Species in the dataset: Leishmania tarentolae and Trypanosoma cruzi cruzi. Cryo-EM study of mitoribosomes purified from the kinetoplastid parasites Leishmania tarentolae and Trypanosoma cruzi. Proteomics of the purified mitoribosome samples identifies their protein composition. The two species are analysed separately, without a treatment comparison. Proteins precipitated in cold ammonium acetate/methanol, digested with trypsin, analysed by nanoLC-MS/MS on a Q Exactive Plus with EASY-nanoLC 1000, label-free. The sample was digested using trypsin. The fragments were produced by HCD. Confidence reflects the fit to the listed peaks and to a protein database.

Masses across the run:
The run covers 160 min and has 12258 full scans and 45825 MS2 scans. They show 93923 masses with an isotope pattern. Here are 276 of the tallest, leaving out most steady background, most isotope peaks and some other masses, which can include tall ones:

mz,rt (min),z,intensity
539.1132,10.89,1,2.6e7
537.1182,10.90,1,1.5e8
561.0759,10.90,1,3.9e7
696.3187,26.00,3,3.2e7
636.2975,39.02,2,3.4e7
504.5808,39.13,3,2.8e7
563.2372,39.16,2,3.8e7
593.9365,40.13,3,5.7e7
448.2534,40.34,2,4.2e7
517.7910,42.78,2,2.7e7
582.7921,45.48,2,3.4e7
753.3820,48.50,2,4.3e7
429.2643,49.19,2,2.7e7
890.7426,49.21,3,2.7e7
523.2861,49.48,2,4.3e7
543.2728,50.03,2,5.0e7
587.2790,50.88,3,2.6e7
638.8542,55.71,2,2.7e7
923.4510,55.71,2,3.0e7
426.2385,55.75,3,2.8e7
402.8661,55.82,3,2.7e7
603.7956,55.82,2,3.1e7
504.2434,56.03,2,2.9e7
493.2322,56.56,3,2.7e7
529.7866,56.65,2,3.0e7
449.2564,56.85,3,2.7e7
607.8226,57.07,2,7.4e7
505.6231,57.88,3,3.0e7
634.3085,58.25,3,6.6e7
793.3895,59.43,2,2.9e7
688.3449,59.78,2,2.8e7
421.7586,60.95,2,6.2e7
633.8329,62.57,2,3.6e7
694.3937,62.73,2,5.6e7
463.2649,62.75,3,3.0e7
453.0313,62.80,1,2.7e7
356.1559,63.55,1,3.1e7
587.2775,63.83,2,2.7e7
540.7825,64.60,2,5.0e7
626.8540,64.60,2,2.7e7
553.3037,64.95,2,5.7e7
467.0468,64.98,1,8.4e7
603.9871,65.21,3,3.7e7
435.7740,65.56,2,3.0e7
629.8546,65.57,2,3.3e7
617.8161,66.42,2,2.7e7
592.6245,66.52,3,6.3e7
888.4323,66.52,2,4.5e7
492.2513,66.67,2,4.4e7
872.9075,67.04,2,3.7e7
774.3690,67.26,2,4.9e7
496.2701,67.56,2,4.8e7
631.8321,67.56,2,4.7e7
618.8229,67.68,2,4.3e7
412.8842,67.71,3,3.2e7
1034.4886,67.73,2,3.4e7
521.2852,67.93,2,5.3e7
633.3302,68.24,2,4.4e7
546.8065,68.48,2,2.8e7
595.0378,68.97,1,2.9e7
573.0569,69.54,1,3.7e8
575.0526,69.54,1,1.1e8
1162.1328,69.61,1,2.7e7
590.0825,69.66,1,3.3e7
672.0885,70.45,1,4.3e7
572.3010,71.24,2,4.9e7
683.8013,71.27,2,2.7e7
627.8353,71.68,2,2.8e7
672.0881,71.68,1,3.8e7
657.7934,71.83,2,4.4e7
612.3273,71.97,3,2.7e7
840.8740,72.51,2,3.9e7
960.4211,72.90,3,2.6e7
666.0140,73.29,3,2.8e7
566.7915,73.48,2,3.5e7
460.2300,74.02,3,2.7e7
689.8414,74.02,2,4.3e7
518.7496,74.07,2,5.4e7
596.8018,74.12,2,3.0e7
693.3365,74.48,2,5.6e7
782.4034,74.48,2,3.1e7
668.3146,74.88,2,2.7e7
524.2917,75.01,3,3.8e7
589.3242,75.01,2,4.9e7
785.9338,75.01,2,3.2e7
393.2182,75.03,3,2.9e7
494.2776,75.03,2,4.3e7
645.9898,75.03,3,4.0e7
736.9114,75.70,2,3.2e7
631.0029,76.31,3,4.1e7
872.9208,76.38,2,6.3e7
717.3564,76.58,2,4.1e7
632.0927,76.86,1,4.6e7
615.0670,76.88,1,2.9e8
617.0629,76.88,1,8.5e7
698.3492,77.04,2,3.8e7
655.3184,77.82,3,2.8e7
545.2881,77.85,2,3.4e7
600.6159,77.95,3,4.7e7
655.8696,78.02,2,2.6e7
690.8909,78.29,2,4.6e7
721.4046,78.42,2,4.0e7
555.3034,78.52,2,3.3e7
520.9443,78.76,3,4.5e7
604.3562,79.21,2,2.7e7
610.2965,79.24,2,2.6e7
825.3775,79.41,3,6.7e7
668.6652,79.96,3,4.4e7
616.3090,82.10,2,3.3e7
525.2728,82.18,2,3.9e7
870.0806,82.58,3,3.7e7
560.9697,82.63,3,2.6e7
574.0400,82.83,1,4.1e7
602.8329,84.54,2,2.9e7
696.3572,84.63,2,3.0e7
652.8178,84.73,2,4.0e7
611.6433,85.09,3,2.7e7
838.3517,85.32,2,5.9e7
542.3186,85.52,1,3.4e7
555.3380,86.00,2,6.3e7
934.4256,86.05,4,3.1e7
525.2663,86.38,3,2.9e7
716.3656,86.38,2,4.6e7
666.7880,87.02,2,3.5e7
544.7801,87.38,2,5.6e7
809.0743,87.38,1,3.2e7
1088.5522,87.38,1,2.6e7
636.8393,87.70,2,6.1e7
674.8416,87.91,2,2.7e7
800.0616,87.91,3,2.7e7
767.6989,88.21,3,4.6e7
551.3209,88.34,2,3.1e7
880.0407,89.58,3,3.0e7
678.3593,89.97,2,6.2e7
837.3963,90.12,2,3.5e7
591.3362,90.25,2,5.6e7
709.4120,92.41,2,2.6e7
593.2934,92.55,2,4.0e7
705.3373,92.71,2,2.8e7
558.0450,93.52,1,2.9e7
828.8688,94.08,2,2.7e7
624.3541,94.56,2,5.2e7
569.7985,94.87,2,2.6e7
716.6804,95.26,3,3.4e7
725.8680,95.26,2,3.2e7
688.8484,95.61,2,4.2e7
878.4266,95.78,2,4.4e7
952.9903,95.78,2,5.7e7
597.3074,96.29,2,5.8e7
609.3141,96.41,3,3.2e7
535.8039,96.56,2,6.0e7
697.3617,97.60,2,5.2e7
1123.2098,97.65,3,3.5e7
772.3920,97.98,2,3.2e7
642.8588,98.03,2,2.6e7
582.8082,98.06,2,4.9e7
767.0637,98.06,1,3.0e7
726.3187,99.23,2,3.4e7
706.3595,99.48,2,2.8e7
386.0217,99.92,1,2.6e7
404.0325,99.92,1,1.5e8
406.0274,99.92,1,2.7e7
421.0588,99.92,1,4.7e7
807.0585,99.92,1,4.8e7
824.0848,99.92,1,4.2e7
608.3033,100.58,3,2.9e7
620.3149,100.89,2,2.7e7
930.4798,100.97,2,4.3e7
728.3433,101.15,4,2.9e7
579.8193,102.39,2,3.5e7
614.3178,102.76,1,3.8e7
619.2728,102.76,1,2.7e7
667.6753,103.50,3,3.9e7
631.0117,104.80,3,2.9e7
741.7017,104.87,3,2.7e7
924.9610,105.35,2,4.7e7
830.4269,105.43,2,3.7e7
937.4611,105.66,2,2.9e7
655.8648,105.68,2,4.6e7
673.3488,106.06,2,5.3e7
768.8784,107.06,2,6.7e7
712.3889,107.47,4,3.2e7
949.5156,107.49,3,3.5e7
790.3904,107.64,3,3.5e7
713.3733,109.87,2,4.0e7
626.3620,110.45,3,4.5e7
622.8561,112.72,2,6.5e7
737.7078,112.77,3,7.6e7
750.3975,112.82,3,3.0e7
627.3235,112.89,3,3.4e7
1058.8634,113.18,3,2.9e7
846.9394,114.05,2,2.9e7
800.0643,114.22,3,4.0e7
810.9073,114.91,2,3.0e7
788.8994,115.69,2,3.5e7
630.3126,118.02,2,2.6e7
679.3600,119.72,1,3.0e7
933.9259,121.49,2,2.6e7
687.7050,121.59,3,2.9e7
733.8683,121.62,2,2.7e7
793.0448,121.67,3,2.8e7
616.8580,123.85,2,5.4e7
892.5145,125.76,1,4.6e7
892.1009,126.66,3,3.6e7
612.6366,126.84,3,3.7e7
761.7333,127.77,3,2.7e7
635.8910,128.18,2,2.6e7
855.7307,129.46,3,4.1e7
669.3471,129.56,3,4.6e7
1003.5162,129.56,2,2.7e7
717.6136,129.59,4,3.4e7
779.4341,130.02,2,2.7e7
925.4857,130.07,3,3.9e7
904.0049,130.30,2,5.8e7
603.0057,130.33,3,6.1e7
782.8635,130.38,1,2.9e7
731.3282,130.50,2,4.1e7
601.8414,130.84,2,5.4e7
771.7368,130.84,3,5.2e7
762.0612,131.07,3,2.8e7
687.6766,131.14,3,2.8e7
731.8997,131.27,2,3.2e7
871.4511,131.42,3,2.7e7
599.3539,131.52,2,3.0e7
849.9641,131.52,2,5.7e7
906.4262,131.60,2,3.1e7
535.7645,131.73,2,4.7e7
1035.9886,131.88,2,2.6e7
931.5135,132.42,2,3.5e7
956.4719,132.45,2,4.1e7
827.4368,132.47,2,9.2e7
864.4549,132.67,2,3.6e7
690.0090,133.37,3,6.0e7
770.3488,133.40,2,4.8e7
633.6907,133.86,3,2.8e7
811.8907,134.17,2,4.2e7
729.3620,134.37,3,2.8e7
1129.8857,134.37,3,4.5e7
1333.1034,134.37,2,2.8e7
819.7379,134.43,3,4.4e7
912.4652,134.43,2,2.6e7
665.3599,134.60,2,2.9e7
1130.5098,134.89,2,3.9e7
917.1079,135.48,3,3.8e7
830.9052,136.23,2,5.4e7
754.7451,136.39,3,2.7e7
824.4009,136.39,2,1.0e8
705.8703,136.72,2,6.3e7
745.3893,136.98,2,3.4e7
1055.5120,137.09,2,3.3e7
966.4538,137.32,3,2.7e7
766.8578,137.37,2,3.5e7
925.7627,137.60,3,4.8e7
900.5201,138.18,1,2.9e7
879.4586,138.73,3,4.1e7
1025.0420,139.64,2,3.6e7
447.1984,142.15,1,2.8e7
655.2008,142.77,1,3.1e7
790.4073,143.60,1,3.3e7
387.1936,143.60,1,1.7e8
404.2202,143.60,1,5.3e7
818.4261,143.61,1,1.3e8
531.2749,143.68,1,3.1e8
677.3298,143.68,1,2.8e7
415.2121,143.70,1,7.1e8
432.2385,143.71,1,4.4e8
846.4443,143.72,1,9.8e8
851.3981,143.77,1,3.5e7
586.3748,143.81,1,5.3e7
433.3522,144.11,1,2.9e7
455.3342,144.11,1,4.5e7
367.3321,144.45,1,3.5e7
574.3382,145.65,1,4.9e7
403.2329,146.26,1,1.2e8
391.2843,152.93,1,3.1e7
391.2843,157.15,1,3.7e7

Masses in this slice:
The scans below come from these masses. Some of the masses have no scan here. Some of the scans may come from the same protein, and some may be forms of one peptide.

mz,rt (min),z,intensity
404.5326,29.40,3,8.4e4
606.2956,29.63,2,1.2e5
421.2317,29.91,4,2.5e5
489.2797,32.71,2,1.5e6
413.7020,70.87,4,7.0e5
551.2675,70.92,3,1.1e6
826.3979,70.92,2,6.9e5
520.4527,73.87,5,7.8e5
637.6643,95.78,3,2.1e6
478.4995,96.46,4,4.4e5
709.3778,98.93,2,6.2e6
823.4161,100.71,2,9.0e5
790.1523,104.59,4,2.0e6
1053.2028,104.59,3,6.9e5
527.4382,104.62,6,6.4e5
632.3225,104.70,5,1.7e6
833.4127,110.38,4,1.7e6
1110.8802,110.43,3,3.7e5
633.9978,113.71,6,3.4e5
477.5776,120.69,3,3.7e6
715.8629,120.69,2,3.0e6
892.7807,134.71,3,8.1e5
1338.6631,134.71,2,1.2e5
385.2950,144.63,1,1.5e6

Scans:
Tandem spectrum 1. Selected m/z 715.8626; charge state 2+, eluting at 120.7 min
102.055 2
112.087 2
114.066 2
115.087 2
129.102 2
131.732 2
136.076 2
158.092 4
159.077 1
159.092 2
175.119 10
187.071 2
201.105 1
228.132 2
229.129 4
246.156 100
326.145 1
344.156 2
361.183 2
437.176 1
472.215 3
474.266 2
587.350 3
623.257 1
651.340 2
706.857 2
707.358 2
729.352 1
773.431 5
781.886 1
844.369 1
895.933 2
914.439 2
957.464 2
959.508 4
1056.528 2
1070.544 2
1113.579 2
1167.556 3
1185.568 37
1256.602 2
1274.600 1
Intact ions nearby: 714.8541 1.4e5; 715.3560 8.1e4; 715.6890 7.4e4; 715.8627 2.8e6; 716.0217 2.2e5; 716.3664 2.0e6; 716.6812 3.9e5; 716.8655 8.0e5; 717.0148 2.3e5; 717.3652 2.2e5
Match: EGERWWLLDAR
Confidence: firm
Source protein: 50s ribosomal protein L13-like protein (LtaPh_3436000, A0A640KTI1)
Peak assignments:
a1: 102.055
immonium R-NH3: 112.087
y1-NH3: 158.092
a2: 159.077
immonium W: 159.092
y1: 175.119
b2: 187.071
y2-NH3: 229.129
y2: 246.156
y3-NH3: 344.156
y3: 361.183
b4: 472.215
y4: 474.266
y5: 587.350
y10²⁺: 651.340
precursor-H2O²⁺: 706.857
precursor-H2O²⁺ M+1: 707.358
y6: 773.431
b6: 844.369
b7: 957.464
y7: 959.508
b8: 1070.544
b9-H2O: 1167.556
b9: 1185.568
b10: 1256.602

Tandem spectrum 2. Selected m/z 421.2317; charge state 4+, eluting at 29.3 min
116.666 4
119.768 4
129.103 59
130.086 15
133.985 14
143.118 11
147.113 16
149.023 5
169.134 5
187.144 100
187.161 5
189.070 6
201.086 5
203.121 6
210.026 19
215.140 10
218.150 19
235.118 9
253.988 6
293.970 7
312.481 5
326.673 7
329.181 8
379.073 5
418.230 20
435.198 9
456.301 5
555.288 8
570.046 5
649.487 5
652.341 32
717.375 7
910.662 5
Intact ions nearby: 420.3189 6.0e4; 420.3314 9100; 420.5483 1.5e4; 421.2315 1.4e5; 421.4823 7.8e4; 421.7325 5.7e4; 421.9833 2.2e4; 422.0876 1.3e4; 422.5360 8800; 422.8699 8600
Match: TLKKGSQGMVPHAEAK
Confidence: good
Source protein: AMP-dependent synthetase/ligase domain-containing protein (LtaPh_3006500, A0A640KM09)
Peak assignments:
y1-H2O: 129.103
y1-NH3: 130.086
y1: 147.113
a2: 187.144
int. GM: 189.070
int. AE: 201.086
b2: 215.140
y2: 218.150
int. PH: 235.118
y6²⁺: 326.673
y3-H2O: 329.181
y4: 418.230
int. PHAE: 435.198
y5: 555.288
y6: 652.341

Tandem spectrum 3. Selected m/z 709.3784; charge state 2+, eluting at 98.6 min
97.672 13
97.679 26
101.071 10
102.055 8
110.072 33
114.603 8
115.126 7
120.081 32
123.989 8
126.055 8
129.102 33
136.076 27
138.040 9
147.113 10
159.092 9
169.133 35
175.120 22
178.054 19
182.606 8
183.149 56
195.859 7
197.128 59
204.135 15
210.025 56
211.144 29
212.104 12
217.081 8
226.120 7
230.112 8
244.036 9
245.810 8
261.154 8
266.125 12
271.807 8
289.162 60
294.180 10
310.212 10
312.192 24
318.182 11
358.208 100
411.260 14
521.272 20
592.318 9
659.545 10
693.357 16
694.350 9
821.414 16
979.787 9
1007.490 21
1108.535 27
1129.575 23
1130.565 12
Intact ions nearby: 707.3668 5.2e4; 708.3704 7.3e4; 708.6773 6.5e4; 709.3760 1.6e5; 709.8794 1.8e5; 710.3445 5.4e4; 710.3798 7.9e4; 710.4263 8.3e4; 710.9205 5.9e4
Match: VPITWQTAYPGGK
Confidence: firm
Source protein: 50s ribosomal protein L13-like protein (LtaPh_3436000, A0A640KTI1)
Peak assignments:
immonium Q: 101.071
y1-H2O: 129.102
immonium Y: 136.076
y1: 147.113
immonium W: 159.092
a2: 169.133
b2: 197.128
y2: 204.135
int. PGG: 212.104
y3: 261.154
int. PIT-H2O: 294.180
b3: 310.212
int. PIT: 312.192
y4: 358.208
b4: 411.260
y5: 521.272
y7: 693.357
y8: 821.414
y9: 1007.490
y10: 1108.535

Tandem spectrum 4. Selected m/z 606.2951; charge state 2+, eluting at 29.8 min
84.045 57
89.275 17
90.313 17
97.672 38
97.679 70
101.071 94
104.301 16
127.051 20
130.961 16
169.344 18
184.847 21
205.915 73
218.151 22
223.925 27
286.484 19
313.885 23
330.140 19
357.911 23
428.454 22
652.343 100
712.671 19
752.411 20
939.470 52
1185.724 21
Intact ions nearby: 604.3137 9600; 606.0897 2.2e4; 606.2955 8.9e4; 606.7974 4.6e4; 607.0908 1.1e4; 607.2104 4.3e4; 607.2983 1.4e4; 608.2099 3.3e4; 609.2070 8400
Match: GSQGMVPHAEAK
Confidence: good
Source protein: AMP-dependent synthetase/ligase domain-containing protein (LtaPh_3006500, A0A640KM09)
Peak assignments:
immonium E-H2O: 84.045
immonium Q: 101.071
b2-H2O: 127.051
y2: 218.151
b4: 330.140
y6: 652.343
y9: 939.470

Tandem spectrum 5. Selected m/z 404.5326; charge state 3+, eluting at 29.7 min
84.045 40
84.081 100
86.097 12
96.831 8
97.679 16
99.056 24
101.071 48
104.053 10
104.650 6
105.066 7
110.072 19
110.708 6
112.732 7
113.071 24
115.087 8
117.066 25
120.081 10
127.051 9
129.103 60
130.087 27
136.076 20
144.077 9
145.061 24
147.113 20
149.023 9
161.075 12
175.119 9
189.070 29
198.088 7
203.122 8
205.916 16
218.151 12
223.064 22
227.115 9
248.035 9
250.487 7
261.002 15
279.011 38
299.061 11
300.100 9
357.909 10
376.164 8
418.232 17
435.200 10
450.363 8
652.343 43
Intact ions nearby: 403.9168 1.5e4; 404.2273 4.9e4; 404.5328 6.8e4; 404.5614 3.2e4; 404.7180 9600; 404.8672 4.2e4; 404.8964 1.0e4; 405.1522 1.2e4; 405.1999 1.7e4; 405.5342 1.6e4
Against scan 2, the neutral mass is about 470.32 Da lighter. The peaks in common include that scan's y1, y2, y4 and y6.
Match: GSQGMVPHAEAK
Confidence: good
Source protein: AMP-dependent synthetase/ligase domain-containing protein (LtaPh_3006500, A0A640KM09)
Peak assignments:
immonium E-H2O: 84.045
immonium K-NH3: 84.081
immonium Q: 101.071
immonium M: 104.053
immonium H: 110.072
a2: 117.066
b2-H2O: 127.051
y1-H2O: 129.103
y1-NH3: 130.087
b2: 145.061
y1: 147.113
y2: 218.151
y4: 418.232
int. PHAE: 435.200
y6: 652.343

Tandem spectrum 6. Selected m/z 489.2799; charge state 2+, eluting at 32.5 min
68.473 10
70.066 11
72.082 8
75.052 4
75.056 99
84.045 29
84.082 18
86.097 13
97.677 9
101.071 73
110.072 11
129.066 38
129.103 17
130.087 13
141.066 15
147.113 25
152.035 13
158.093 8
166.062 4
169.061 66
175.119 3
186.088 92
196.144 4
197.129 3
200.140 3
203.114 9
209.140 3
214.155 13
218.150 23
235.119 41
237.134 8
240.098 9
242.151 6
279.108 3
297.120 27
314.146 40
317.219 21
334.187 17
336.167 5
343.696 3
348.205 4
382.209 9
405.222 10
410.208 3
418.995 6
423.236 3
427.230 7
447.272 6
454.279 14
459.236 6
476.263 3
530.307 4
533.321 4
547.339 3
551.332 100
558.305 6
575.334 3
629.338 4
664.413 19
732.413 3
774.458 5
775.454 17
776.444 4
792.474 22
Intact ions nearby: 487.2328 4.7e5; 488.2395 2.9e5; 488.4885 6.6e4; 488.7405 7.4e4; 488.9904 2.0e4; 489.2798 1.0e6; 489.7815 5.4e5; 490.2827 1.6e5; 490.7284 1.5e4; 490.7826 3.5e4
Match: GQQLPHVAK
Confidence: firm
Source protein: 50s ribosomal protein L13-like protein (LtaPh_3436000, A0A640KTI1)
Peak assignments:
immonium P: 70.066
immonium V: 72.082
immonium Q-NH3: 84.045
immonium K-NH3: 84.082
immonium L/I: 86.097
immonium Q: 101.071
immonium H: 110.072
y1-H2O: 129.103
y1-NH3: 130.087
y1: 147.113
a2: 158.093
b2-NH3: 169.061
b2: 186.088
y2-H2O: 200.140
int. HV-CO: 209.140
int. QL-CO: 214.155
y2: 218.150
int. PH: 235.119
int. HV: 237.134
int. QL: 242.151
b3-NH3: 297.120
b3: 314.146
y3: 317.219
int. PHV: 334.187
int. LPH: 348.205
int. PHVA: 405.222
b4-NH3: 410.208
b4: 427.230
int. LPHV: 447.272
y4: 454.279
int. QLPH: 476.263
y5: 551.332
y6: 664.413
y7-NH3: 775.454
y7: 792.474

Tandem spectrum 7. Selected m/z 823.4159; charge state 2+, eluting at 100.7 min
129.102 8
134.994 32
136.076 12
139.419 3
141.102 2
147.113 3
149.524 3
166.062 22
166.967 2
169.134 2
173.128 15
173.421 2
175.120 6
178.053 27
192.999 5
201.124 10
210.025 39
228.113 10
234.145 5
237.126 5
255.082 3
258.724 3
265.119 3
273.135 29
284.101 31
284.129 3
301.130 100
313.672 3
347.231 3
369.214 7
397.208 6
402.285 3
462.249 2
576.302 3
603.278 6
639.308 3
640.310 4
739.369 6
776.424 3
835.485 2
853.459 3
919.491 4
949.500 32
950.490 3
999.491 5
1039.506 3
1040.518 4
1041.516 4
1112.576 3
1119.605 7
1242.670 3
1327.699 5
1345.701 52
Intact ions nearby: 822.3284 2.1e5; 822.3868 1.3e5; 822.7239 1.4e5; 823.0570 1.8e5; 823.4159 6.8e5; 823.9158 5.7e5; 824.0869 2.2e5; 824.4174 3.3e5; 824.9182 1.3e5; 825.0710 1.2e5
Match: YHPEGLPLYNDLSK
Confidence: firm
Source protein: 50s ribosomal protein L13-like protein (LtaPh_3436000, A0A640KTI1)
Peak assignments:
y1-H2O: 129.102
immonium Y: 136.076
y1: 147.113
int. LS-CO: 173.128
int. LS: 201.124
y2: 234.145
a2: 273.135
b2: 301.130
y3: 347.231
int. PEGL: 397.208
y5: 576.302
int. PLYND: 603.278
y6: 739.369
y8: 949.500
y10: 1119.605
y12-H2O: 1327.699
y12: 1345.701

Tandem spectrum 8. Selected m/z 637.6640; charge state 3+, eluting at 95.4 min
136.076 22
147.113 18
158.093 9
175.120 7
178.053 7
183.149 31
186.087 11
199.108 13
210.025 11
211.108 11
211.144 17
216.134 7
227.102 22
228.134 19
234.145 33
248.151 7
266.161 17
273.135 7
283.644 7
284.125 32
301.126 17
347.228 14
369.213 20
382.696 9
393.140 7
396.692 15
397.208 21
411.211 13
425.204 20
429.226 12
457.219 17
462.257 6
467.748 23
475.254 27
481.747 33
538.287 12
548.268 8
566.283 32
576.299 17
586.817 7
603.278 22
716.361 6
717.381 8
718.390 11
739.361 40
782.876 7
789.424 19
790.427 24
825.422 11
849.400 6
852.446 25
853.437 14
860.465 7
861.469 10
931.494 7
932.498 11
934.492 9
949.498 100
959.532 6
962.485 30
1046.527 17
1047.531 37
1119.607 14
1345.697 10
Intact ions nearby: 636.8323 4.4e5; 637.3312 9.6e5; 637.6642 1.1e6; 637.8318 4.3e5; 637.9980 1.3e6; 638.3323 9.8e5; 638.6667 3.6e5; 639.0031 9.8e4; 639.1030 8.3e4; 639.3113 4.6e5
Compared with scan 7, the neutral mass is about 265.15 Da heavier. The peaks in common include that scan's y1, y2, y3, y5, y6, y8, y10 and y12. Shifted by that mass: scan 7's b2 to 566.283 (b4 here).
Match: HKYHPEGLPLYNDLSK
Confidence: firm
Source protein: 50s ribosomal protein L13-like protein (LtaPh_3436000, A0A640KTI1)
Peak assignments:
immonium Y: 136.076
y1: 147.113
int. LP-CO: 183.149
int. PE-CO: 199.108
int. LP: 211.144
y2-H2O: 216.134
int. PE: 227.102
y2: 234.145
b2-H2O: 248.151
b2: 266.161
b4²⁺: 283.644
int. PEG: 284.125
y3: 347.228
int. YND: 393.140
b6²⁺: 396.692
int. PEGL: 397.208
b3-H2O: 411.211
b7²⁺: 425.204
b3: 429.226
y4: 462.257
y8²⁺: 475.254
b8²⁺: 481.747
a4: 538.287
b4-H2O: 548.268
b4: 566.283
y5: 576.299
b10²⁺: 586.817
int. PLYND: 603.278
b12-H2O²⁺: 716.361
y6: 739.361
b13²⁺: 782.876
b7: 849.400
y7: 852.446
y8-H2O: 931.494
a8: 934.492
y8: 949.498
b8: 962.485
y10: 1119.607
y12: 1345.697

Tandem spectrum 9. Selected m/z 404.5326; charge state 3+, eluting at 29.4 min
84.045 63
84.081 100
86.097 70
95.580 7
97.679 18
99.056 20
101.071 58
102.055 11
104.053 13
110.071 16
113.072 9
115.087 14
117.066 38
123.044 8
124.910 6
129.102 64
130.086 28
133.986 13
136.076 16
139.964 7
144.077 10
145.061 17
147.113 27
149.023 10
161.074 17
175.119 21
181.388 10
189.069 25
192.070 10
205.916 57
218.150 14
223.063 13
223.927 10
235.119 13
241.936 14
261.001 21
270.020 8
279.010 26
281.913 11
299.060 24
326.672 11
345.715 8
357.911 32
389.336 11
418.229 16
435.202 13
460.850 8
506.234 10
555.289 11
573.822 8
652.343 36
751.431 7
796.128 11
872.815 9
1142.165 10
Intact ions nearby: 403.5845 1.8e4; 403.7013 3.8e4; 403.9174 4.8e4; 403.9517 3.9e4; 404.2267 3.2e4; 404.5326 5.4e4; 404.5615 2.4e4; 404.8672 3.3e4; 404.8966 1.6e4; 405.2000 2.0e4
The same precursor as scan 5 and at about the same time. The peaks in common include that scan's b2, y1, y2, y4 and y6.
Match: GSQGMVPHAEAK
Confidence: firm
Source protein: AMP-dependent synthetase/ligase domain-containing protein (LtaPh_3006500, A0A640KM09)
Peak assignments:
immonium E-H2O: 84.045
immonium K-NH3: 84.081
immonium Q: 101.071
immonium E: 102.055
immonium M: 104.053
immonium H: 110.071
a2: 117.066
y1-H2O: 129.102
y1-NH3: 130.086
b2: 145.061
y1: 147.113
y2: 218.150
y6²⁺: 326.672
y4: 418.229
y5: 555.289
y6: 652.343

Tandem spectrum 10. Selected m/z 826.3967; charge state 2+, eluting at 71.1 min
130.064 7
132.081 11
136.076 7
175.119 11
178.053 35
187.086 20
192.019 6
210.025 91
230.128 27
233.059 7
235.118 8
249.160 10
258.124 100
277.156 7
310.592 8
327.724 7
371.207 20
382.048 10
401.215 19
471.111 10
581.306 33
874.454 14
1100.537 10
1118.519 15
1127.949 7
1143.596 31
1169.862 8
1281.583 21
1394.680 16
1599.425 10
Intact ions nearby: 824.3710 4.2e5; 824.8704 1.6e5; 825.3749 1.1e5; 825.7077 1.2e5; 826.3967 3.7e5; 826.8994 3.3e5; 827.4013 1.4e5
Match: AWLYEDGVHPHAEK
Confidence: good
Source protein: 50s ribosomal protein L13-like protein (LtaPh_3436000, A0A640KTI1)
Peak assignments:
immonium Y: 136.076
a2: 230.128
int. HP: 235.118
int. LY-CO: 249.160
b2: 258.124
int. LY: 277.156
b3: 371.207
y5: 581.306
y8: 874.454
y10: 1118.519
y11: 1281.583
y12: 1394.680

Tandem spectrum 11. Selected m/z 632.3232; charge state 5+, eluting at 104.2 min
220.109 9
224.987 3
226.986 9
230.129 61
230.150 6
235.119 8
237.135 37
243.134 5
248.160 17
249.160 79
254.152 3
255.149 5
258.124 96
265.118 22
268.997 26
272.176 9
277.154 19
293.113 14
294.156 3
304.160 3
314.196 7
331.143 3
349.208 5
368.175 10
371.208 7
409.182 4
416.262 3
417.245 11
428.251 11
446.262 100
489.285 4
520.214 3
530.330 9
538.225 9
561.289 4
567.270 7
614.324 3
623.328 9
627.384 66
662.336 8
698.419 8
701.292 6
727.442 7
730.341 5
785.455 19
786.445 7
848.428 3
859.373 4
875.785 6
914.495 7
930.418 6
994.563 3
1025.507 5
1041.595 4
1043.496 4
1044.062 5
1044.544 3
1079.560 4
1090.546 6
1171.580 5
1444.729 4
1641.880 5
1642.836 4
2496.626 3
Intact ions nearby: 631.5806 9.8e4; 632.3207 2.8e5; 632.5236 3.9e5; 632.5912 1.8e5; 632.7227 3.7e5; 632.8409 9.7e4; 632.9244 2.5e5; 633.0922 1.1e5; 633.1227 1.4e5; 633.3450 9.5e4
Match: AWLYEDGVHPHAEKNPRPLVWTDPTTK
Confidence: good
Source protein: 50s ribosomal protein L13-like protein (LtaPh_3436000, A0A640KTI1)
Peak assignments:
a2: 230.129
y2-H2O: 230.150
y2: 248.160
b2: 258.124
int. GVH: 294.156
y3: 349.208
b3: 371.208
int. DGVH: 409.182
y4-H2O: 428.251
y4: 446.262
y5: 561.289
y6: 662.336
y18²⁺: 1044.062
Probable second peptide in the scan: VHMAQYEALKAKELESAPLIER, charge 4, m/z 632.34; its peaks: b2 237.135, y2 304.160, b3 368.175, y3 417.245, y4 530.330, b5 567.270, y5 627.384, y6 698.419, y7 785.455, b7 859.373, y8 914.495, b8 930.418, b9 1043.496

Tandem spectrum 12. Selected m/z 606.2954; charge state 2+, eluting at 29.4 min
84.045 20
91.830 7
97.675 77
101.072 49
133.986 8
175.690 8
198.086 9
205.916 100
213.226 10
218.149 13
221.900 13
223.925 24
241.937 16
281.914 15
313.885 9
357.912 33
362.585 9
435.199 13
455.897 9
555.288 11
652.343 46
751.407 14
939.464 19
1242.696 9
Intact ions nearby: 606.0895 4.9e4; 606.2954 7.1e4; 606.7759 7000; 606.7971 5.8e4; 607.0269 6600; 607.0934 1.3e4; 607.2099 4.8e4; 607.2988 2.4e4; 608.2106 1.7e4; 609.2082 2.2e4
The same neutral mass as scan 9, at another charge and at about the same time. Recurring here: that scan's y2, y5 and y6.
Match: GSQGMVPHAEAK
Confidence: good
Source protein: AMP-dependent synthetase/ligase domain-containing protein (LtaPh_3006500, A0A640KM09)
Peak assignments:
immonium E-H2O: 84.045
immonium Q: 101.072
y2: 218.149
y5: 555.288
y6: 652.343
y7: 751.407
y9: 939.464

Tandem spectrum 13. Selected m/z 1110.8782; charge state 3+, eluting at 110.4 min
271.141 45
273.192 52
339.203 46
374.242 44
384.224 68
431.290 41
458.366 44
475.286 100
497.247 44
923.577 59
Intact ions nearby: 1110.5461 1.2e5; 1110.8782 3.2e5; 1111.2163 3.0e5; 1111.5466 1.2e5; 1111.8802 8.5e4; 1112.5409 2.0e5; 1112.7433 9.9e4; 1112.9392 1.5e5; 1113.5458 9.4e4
Match: IAAQYMTGQHRPDFTPGMMTGDHVVITNIK with an M+1 precursor
Confidence: tentative
Source protein: 50s ribosomal protein L13-like protein (LtaPh_3436000, A0A640KTI1), if the peptide is right
Peak assignments:
int. AAQ: 271.141
y3: 374.242
b4: 384.224
y4: 475.286
y8: 923.577

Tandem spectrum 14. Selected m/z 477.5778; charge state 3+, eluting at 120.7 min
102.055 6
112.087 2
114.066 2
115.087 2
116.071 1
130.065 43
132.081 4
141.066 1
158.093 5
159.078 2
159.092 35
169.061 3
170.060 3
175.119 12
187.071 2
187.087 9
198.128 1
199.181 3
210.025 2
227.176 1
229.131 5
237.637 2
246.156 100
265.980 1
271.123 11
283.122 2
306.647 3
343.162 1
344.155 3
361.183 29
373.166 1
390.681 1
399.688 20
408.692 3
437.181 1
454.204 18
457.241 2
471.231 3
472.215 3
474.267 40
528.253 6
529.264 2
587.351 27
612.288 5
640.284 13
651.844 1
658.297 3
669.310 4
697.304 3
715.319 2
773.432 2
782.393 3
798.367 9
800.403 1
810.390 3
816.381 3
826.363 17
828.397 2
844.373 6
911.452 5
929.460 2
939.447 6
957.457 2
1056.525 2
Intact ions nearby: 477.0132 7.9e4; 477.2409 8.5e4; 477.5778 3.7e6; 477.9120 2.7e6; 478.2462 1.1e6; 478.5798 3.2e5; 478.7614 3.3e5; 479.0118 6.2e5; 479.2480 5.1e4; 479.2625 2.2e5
Same neutral mass as scan 1, at another charge and at about the same time. The peaks in common include that scan's b6, b7, y1, y2, y3, y4, y5 and y6.
Match: EGERWWLLDAR
Confidence: firm
Source protein: 50s ribosomal protein L13-like protein (LtaPh_3436000, A0A640KTI1)
Peak assignments:
a1: 102.055
immonium R-NH3: 112.087
y1-NH3: 158.093
a2: 159.078
immonium W: 159.092
b2-H2O: 169.061
y1: 175.119
b2: 187.071
int. LL-CO: 199.181
int. LL: 227.176
y2-NH3: 229.131
y4²⁺: 237.637
y2: 246.156
y3-NH3: 344.155
y3: 361.183
int. WW: 373.166
b4-H2O: 454.204
y4-NH3: 457.241
b4: 472.215
y4: 474.267
int. RWW: 529.264
y5: 587.351
b5-H2O: 640.284
b5: 658.297
y6: 773.432
a6: 816.381
b6-H2O: 826.363
b6: 844.373
a7: 929.460
b7-H2O: 939.447
b7: 957.457

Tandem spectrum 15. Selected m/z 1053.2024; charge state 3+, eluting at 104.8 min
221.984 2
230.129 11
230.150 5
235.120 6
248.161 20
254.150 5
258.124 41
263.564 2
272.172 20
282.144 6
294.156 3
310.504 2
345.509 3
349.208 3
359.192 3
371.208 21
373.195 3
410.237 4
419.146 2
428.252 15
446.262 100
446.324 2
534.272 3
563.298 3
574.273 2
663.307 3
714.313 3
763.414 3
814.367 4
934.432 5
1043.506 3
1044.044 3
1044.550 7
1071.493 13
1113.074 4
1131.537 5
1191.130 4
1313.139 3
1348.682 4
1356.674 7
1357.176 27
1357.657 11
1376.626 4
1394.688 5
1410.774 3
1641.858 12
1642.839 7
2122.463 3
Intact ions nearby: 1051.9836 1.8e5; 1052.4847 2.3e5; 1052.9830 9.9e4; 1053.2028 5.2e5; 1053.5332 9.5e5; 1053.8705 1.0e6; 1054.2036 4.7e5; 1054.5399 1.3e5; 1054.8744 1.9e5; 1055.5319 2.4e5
The same neutral mass as scan 11, in a different charge state. Recurring here: that scan's b2, b3, y2, y3 and y4.
Match: AWLYEDGVHPHAEKNPRPLVWTDPTTK
Confidence: good
Source protein: 50s ribosomal protein L13-like protein (LtaPh_3436000, A0A640KTI1)
Peak assignments:
a2: 230.129
y2-H2O: 230.150
int. HP: 235.120
y2: 248.161
b2: 258.124
int. GVH: 294.156
y3: 349.208
b3: 371.208
y4-H2O: 428.252
y4: 446.262
b4: 534.272
int. PHAEK: 563.298
b8: 934.432
b9: 1071.493
b23²⁺: 1356.674
y12: 1410.774

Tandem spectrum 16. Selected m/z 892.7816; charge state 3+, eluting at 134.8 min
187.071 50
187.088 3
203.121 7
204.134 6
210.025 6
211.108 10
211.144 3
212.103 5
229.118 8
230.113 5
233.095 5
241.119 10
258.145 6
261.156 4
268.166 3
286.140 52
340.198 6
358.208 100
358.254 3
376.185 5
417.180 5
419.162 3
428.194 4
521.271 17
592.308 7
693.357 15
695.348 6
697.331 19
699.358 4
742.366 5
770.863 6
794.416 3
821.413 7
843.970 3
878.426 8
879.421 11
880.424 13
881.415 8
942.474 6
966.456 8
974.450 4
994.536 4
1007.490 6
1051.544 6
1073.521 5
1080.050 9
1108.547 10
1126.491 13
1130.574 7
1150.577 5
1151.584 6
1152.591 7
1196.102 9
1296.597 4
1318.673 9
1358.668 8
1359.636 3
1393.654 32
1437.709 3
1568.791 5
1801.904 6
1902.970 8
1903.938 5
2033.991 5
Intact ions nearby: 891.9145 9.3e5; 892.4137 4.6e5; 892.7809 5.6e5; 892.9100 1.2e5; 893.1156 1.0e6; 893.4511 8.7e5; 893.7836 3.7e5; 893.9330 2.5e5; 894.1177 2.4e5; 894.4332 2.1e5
Against scan 3, the neutral mass is about 1258.58 Da heavier. Recurring here: that scan's y2, y3, y4, y5, y7, y8, y9 and y10. Shifted by that mass: scan 3's b3 to 1568.791 (b14 here).
Match: DAVMTGDNWIRVPITWQTAYPGGK
Confidence: firm
Source protein: 50s ribosomal protein L13-like protein (LtaPh_3436000, A0A640KTI1)
Peak assignments:
b2: 187.071
y2: 204.134
int. PI: 211.144
int. PGG: 212.103
int. QT: 230.113
int. MT: 233.095
a3: 258.145
y3: 261.156
b3: 286.140
y4-H2O: 340.198
y4: 358.208
b4: 417.180
y5: 521.271
y6: 592.308
y7: 693.357
y8: 821.413
y15²⁺: 843.970
y9: 1007.490
y18²⁺: 1051.544
y19²⁺: 1080.050
y10: 1108.547
y20²⁺: 1130.574
y21²⁺: 1196.102
y12: 1318.673
b14: 1568.791

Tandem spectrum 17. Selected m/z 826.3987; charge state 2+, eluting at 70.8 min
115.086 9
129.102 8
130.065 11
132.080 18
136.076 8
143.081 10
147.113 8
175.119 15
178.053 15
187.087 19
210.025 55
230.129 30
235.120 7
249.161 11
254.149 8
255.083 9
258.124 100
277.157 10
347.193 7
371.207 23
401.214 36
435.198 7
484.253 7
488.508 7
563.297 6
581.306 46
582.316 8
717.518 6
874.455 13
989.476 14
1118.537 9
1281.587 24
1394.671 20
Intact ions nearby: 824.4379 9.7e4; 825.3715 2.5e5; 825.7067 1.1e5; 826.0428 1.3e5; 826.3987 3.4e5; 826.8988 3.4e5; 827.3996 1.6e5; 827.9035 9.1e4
The same precursor as scan 10 and at about the same time. Recurring here: that scan's b2, b3, y5, y8, y11 and y12.
Match: AWLYEDGVHPHAEK
Confidence: firm
Source protein: 50s ribosomal protein L13-like protein (LtaPh_3436000, A0A640KTI1)
Peak assignments:
y1-H2O: 129.102
immonium Y: 136.076
y1: 147.113
a2: 230.129
int. HP: 235.120
int. LY-CO: 249.161
b2: 258.124
int. LY: 277.157
y3: 347.193
b3: 371.207
int. PHAE: 435.198
y4: 484.253
y5-H2O: 563.297
y5: 581.306
y8: 874.455
y9: 989.476
y11: 1281.587
y12: 1394.671

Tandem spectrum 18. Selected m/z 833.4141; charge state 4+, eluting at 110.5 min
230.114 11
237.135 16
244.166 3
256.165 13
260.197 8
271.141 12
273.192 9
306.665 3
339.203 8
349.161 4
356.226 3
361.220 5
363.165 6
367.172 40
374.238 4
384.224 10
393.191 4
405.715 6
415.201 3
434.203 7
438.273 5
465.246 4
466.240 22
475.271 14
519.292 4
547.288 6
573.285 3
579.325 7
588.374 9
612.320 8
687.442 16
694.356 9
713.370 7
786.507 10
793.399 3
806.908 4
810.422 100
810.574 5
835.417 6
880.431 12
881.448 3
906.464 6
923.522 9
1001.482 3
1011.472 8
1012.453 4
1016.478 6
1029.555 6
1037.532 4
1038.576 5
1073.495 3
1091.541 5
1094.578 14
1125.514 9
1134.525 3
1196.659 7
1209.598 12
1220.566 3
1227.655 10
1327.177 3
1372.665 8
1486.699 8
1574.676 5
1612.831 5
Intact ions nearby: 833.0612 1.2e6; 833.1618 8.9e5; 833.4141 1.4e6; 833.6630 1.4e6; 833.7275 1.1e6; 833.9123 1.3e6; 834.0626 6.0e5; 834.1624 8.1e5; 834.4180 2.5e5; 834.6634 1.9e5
Match: IAAQYMTGQHRPDFTPGMMTGDHVVITNIK with an M+1 precursor
Confidence: good
Source protein: 50s ribosomal protein L13-like protein (LtaPh_3436000, A0A640KTI1)
Peak assignments:
b3: 256.165
y2: 260.197
y3-H2O: 356.226
y3: 374.238
b4: 384.224
a5: 519.292
b5: 547.288
b15³⁺: 573.285
y5: 588.374
y6: 687.442
y7: 786.507
y15²⁺: 806.908
y9: 1038.576
y11: 1196.659
y15: 1612.831

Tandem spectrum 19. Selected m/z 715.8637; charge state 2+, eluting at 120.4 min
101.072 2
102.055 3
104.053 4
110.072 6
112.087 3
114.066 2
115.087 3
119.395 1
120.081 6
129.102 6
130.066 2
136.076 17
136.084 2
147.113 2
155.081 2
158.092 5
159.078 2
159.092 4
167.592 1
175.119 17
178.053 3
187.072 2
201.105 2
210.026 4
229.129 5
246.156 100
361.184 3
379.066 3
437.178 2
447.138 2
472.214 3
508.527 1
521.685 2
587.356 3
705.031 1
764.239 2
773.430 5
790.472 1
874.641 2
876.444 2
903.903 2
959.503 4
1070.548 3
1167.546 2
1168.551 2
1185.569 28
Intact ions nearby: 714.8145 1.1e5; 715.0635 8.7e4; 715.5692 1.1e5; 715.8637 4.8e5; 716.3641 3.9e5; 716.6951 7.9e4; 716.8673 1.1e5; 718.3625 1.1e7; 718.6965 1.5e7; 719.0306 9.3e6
The same neutral mass as scan 14, in a different charge state and at about the same time. The peaks in common include that scan's b2, b4, y1, y2, y3, y5 and y6.
Match: EGERWWLLDAR
Confidence: firm
Source protein: 50s ribosomal protein L13-like protein (LtaPh_3436000, A0A640KTI1)
Peak assignments:
a1: 102.055
immonium R-NH3: 112.087
y1-NH3: 158.092
a2: 159.078
immonium W: 159.092
y1: 175.119
b2: 187.072
y2-NH3: 229.129
y2: 246.156
y3: 361.184
b4: 472.214
y5: 587.356
y6: 773.430
y7: 959.503
b8: 1070.548
b9-NH3: 1168.551
b9: 1185.569

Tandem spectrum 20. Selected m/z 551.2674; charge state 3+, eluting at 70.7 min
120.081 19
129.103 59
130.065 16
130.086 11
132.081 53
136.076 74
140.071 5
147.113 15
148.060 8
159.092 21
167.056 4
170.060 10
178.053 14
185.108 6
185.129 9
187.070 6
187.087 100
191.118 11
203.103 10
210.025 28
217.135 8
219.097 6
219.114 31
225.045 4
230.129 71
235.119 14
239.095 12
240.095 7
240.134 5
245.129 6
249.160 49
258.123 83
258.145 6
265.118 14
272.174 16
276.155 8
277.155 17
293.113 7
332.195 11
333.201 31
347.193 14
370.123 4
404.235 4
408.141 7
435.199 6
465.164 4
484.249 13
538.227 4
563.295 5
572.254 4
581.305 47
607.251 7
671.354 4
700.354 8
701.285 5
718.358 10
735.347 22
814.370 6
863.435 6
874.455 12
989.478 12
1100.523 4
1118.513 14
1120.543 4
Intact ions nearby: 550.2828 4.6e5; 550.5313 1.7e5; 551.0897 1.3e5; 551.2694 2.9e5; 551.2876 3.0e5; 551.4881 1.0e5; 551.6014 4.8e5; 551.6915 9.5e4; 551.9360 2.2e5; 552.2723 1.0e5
The same neutral mass as scan 10, at another charge and at about the same time. The peaks in common include scan 10's b2, y5, y8 and y10.
Match: AWLYEDGVHPHAEK
Confidence: firm
Source protein: 50s ribosomal protein L13-like protein (LtaPh_3436000, A0A640KTI1)
Peak assignments:
y1-H2O: 129.103
y1-NH3: 130.086
immonium Y: 136.076
y1: 147.113
immonium W: 159.092
a2: 230.129
b2: 258.123
y2-H2O: 258.145
y2: 276.155
y3: 347.193
int. YED: 408.141
int. PHAE: 435.199
int. YEDG: 465.164
y4: 484.249
y5-H2O: 563.295
y5: 581.305
y6-H2O: 700.354
y6: 718.358
y8: 874.455
y9: 989.478
y10-H2O: 1100.523
y10: 1118.513

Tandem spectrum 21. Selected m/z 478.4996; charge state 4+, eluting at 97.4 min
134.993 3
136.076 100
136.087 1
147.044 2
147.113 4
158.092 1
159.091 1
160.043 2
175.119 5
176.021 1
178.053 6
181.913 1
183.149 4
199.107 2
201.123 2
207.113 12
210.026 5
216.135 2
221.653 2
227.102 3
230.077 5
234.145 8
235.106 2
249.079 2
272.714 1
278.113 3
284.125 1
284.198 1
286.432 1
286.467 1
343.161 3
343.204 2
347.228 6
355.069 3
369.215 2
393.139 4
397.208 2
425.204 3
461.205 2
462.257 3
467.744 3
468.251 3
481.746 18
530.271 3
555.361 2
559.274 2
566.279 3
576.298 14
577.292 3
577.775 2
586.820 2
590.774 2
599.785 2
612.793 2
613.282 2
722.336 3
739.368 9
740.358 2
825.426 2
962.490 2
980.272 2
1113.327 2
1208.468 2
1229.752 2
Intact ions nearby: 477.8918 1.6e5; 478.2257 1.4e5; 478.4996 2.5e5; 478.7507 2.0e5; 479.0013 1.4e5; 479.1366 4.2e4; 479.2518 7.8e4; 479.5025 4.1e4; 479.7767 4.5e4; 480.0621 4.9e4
The same neutral mass as scan 8, in a different charge state, but 2 min later. Recurring here: that scan's b8²⁺, b10²⁺, y1, y2, y3, y4, y5 and y6.
Match: HKYHPEGLPLYNDLSK
Confidence: firm
Source protein: 50s ribosomal protein L13-like protein (LtaPh_3436000, A0A640KTI1)
Peak assignments:
immonium Y: 136.076
y1: 147.113
int. PE-CO: 199.107
int. LS: 201.123
y2-H2O: 216.135
int. PE: 227.102
int. ND: 230.077
y2: 234.145
int. YN: 278.113
int. PEG: 284.125
int. NDL: 343.161
y3: 347.228
int. YND: 393.139
int. PEGL: 397.208
b7²⁺: 425.204
y4: 462.257
b8²⁺: 481.746
b9²⁺: 530.271
y5-NH3: 559.274
b4: 566.279
y5: 576.298
b10²⁺: 586.820
y6-NH3: 722.336
y6: 739.368
b8: 962.490

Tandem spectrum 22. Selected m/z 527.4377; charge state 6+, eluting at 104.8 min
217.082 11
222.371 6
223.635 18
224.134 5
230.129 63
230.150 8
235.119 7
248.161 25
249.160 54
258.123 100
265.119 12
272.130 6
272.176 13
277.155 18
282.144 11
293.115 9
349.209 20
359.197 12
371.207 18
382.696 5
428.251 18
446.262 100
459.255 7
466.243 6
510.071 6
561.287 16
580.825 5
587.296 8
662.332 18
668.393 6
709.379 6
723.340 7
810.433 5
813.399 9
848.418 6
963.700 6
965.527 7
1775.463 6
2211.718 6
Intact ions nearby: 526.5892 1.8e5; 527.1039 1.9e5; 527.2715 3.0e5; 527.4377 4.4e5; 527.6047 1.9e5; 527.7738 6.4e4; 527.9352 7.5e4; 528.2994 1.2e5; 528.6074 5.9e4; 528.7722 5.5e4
Match: AWLYEDGVHPHAEKNPRPLVWTDPTTK with an M+2 precursor
Confidence: good
Source protein: 50s ribosomal protein L13-like protein (LtaPh_3436000, A0A640KTI1)
Peak assignments:
int. TD: 217.082
y4²⁺: 223.635
a2: 230.129
y2-H2O: 230.150
int. HP: 235.119
y2: 248.161
int. LY-CO: 249.160
b2: 258.123
int. YE-CO: 265.119
int. LY: 277.155
int. YE: 293.115
y3: 349.209
b3: 371.207
y4-H2O: 428.251
y4: 446.262
int. HAEK: 466.243
y5: 561.287
y6: 662.332
y7: 848.418

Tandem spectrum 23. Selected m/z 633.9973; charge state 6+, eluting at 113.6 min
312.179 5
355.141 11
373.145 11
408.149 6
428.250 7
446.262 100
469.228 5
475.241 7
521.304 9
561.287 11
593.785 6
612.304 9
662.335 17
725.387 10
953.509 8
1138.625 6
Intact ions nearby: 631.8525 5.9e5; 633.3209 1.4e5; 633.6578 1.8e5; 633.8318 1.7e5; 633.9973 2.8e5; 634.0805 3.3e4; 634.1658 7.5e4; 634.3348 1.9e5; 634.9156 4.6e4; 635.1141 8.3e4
Match: TAPLEKAWLYEDGVHPHAEKNPRPLVWTDPTTK with an M+2 precursor
Confidence: tentative
Source protein: 50s ribosomal protein L13-like protein (LtaPh_3436000, A0A640KTI1), if the peptide is right
Peak assignments:
b6-NH3²⁺: 312.179
y4-H2O: 428.250
y4: 446.262
y5: 561.287
y6: 662.335

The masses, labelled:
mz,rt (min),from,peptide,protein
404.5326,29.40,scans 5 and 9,GSQGMVPHAEAK,AMP-dependent synthetase/ligase domain-containing protein (A0A640KM09)
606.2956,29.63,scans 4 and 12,GSQGMVPHAEAK,AMP-dependent synthetase/ligase domain-containing protein (A0A640KM09)
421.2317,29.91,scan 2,TLKKGSQGMVPHAEAK,AMP-dependent synthetase/ligase domain-containing protein (A0A640KM09)
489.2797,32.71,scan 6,GQQLPHVAK,50s ribosomal protein L13-like protein (A0A640KTI1)
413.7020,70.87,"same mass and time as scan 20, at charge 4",AWLYEDGVHPHAEK,50s ribosomal protein L13-like protein (A0A640KTI1)
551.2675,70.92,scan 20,AWLYEDGVHPHAEK,50s ribosomal protein L13-like protein (A0A640KTI1)
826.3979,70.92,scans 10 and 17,AWLYEDGVHPHAEK,50s ribosomal protein L13-like protein (A0A640KTI1)
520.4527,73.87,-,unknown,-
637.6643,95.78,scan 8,HKYHPEGLPLYNDLSK,50s ribosomal protein L13-like protein (A0A640KTI1)
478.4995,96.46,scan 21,HKYHPEGLPLYNDLSK,50s ribosomal protein L13-like protein (A0A640KTI1)
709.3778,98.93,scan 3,VPITWQTAYPGGK,50s ribosomal protein L13-like protein (A0A640KTI1)
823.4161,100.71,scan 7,YHPEGLPLYNDLSK,50s ribosomal protein L13-like protein (A0A640KTI1)
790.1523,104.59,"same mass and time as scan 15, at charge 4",AWLYEDGVHPHAEKNPRPLVWTDPTTK,50s ribosomal protein L13-like protein (A0A640KTI1)
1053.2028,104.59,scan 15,AWLYEDGVHPHAEKNPRPLVWTDPTTK,50s ribosomal protein L13-like protein (A0A640KTI1)
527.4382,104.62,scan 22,AWLYEDGVHPHAEKNPRPLVWTDPTTK with an M+2 precursor,50s ribosomal protein L13-like protein (A0A640KTI1)
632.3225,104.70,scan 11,AWLYEDGVHPHAEKNPRPLVWTDPTTK,50s ribosomal protein L13-like protein (A0A640KTI1)
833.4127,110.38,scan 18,IAAQYMTGQHRPDFTPGMMTGDHVVITNIK with an M+1 precursor,50s ribosomal protein L13-like protein (A0A640KTI1)
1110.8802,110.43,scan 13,IAAQYMTGQHRPDFTPGMMTGDHVVITNIK with an M+1 precursor (uncertain),"50s ribosomal protein L13-like protein (A0A640KTI1), if the peptide is right"
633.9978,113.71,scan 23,TAPLEKAWLYEDGVHPHAEKNPRPLVWTDPTTK with an M+2 precursor (uncertain),"50s ribosomal protein L13-like protein (A0A640KTI1), if the peptide is right"
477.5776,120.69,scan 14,EGERWWLLDAR,50s ribosomal protein L13-like protein (A0A640KTI1)
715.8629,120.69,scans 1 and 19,EGERWWLLDAR,50s ribosomal protein L13-like protein (A0A640KTI1)
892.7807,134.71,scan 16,DAVMTGDNWIRVPITWQTAYPGGK,50s ribosomal protein L13-like protein (A0A640KTI1)
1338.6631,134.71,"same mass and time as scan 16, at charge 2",DAVMTGDNWIRVPITWQTAYPGGK,50s ribosomal protein L13-like protein (A0A640KTI1)
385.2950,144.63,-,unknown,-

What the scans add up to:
- Scans 1, 3, 6, 7, 8, 10, 11, 14, 15, 16, 17, 18, 19, 20, 21 and 22: 9 peptides of 50s ribosomal protein L13-like protein (LtaPh_3436000, A0A640KTI1). These scans cover residues 19-34, 40-113 and 156-182 of its 202 residues. Scans 13 and 23 may belong here too.
- Scans 2, 4, 5, 9 and 12: 2 peptides of AMP-dependent synthetase/ligase domain-containing protein (LtaPh_3006500, A0A640KM09). These scans cover residues 440-455 of its 526 residues.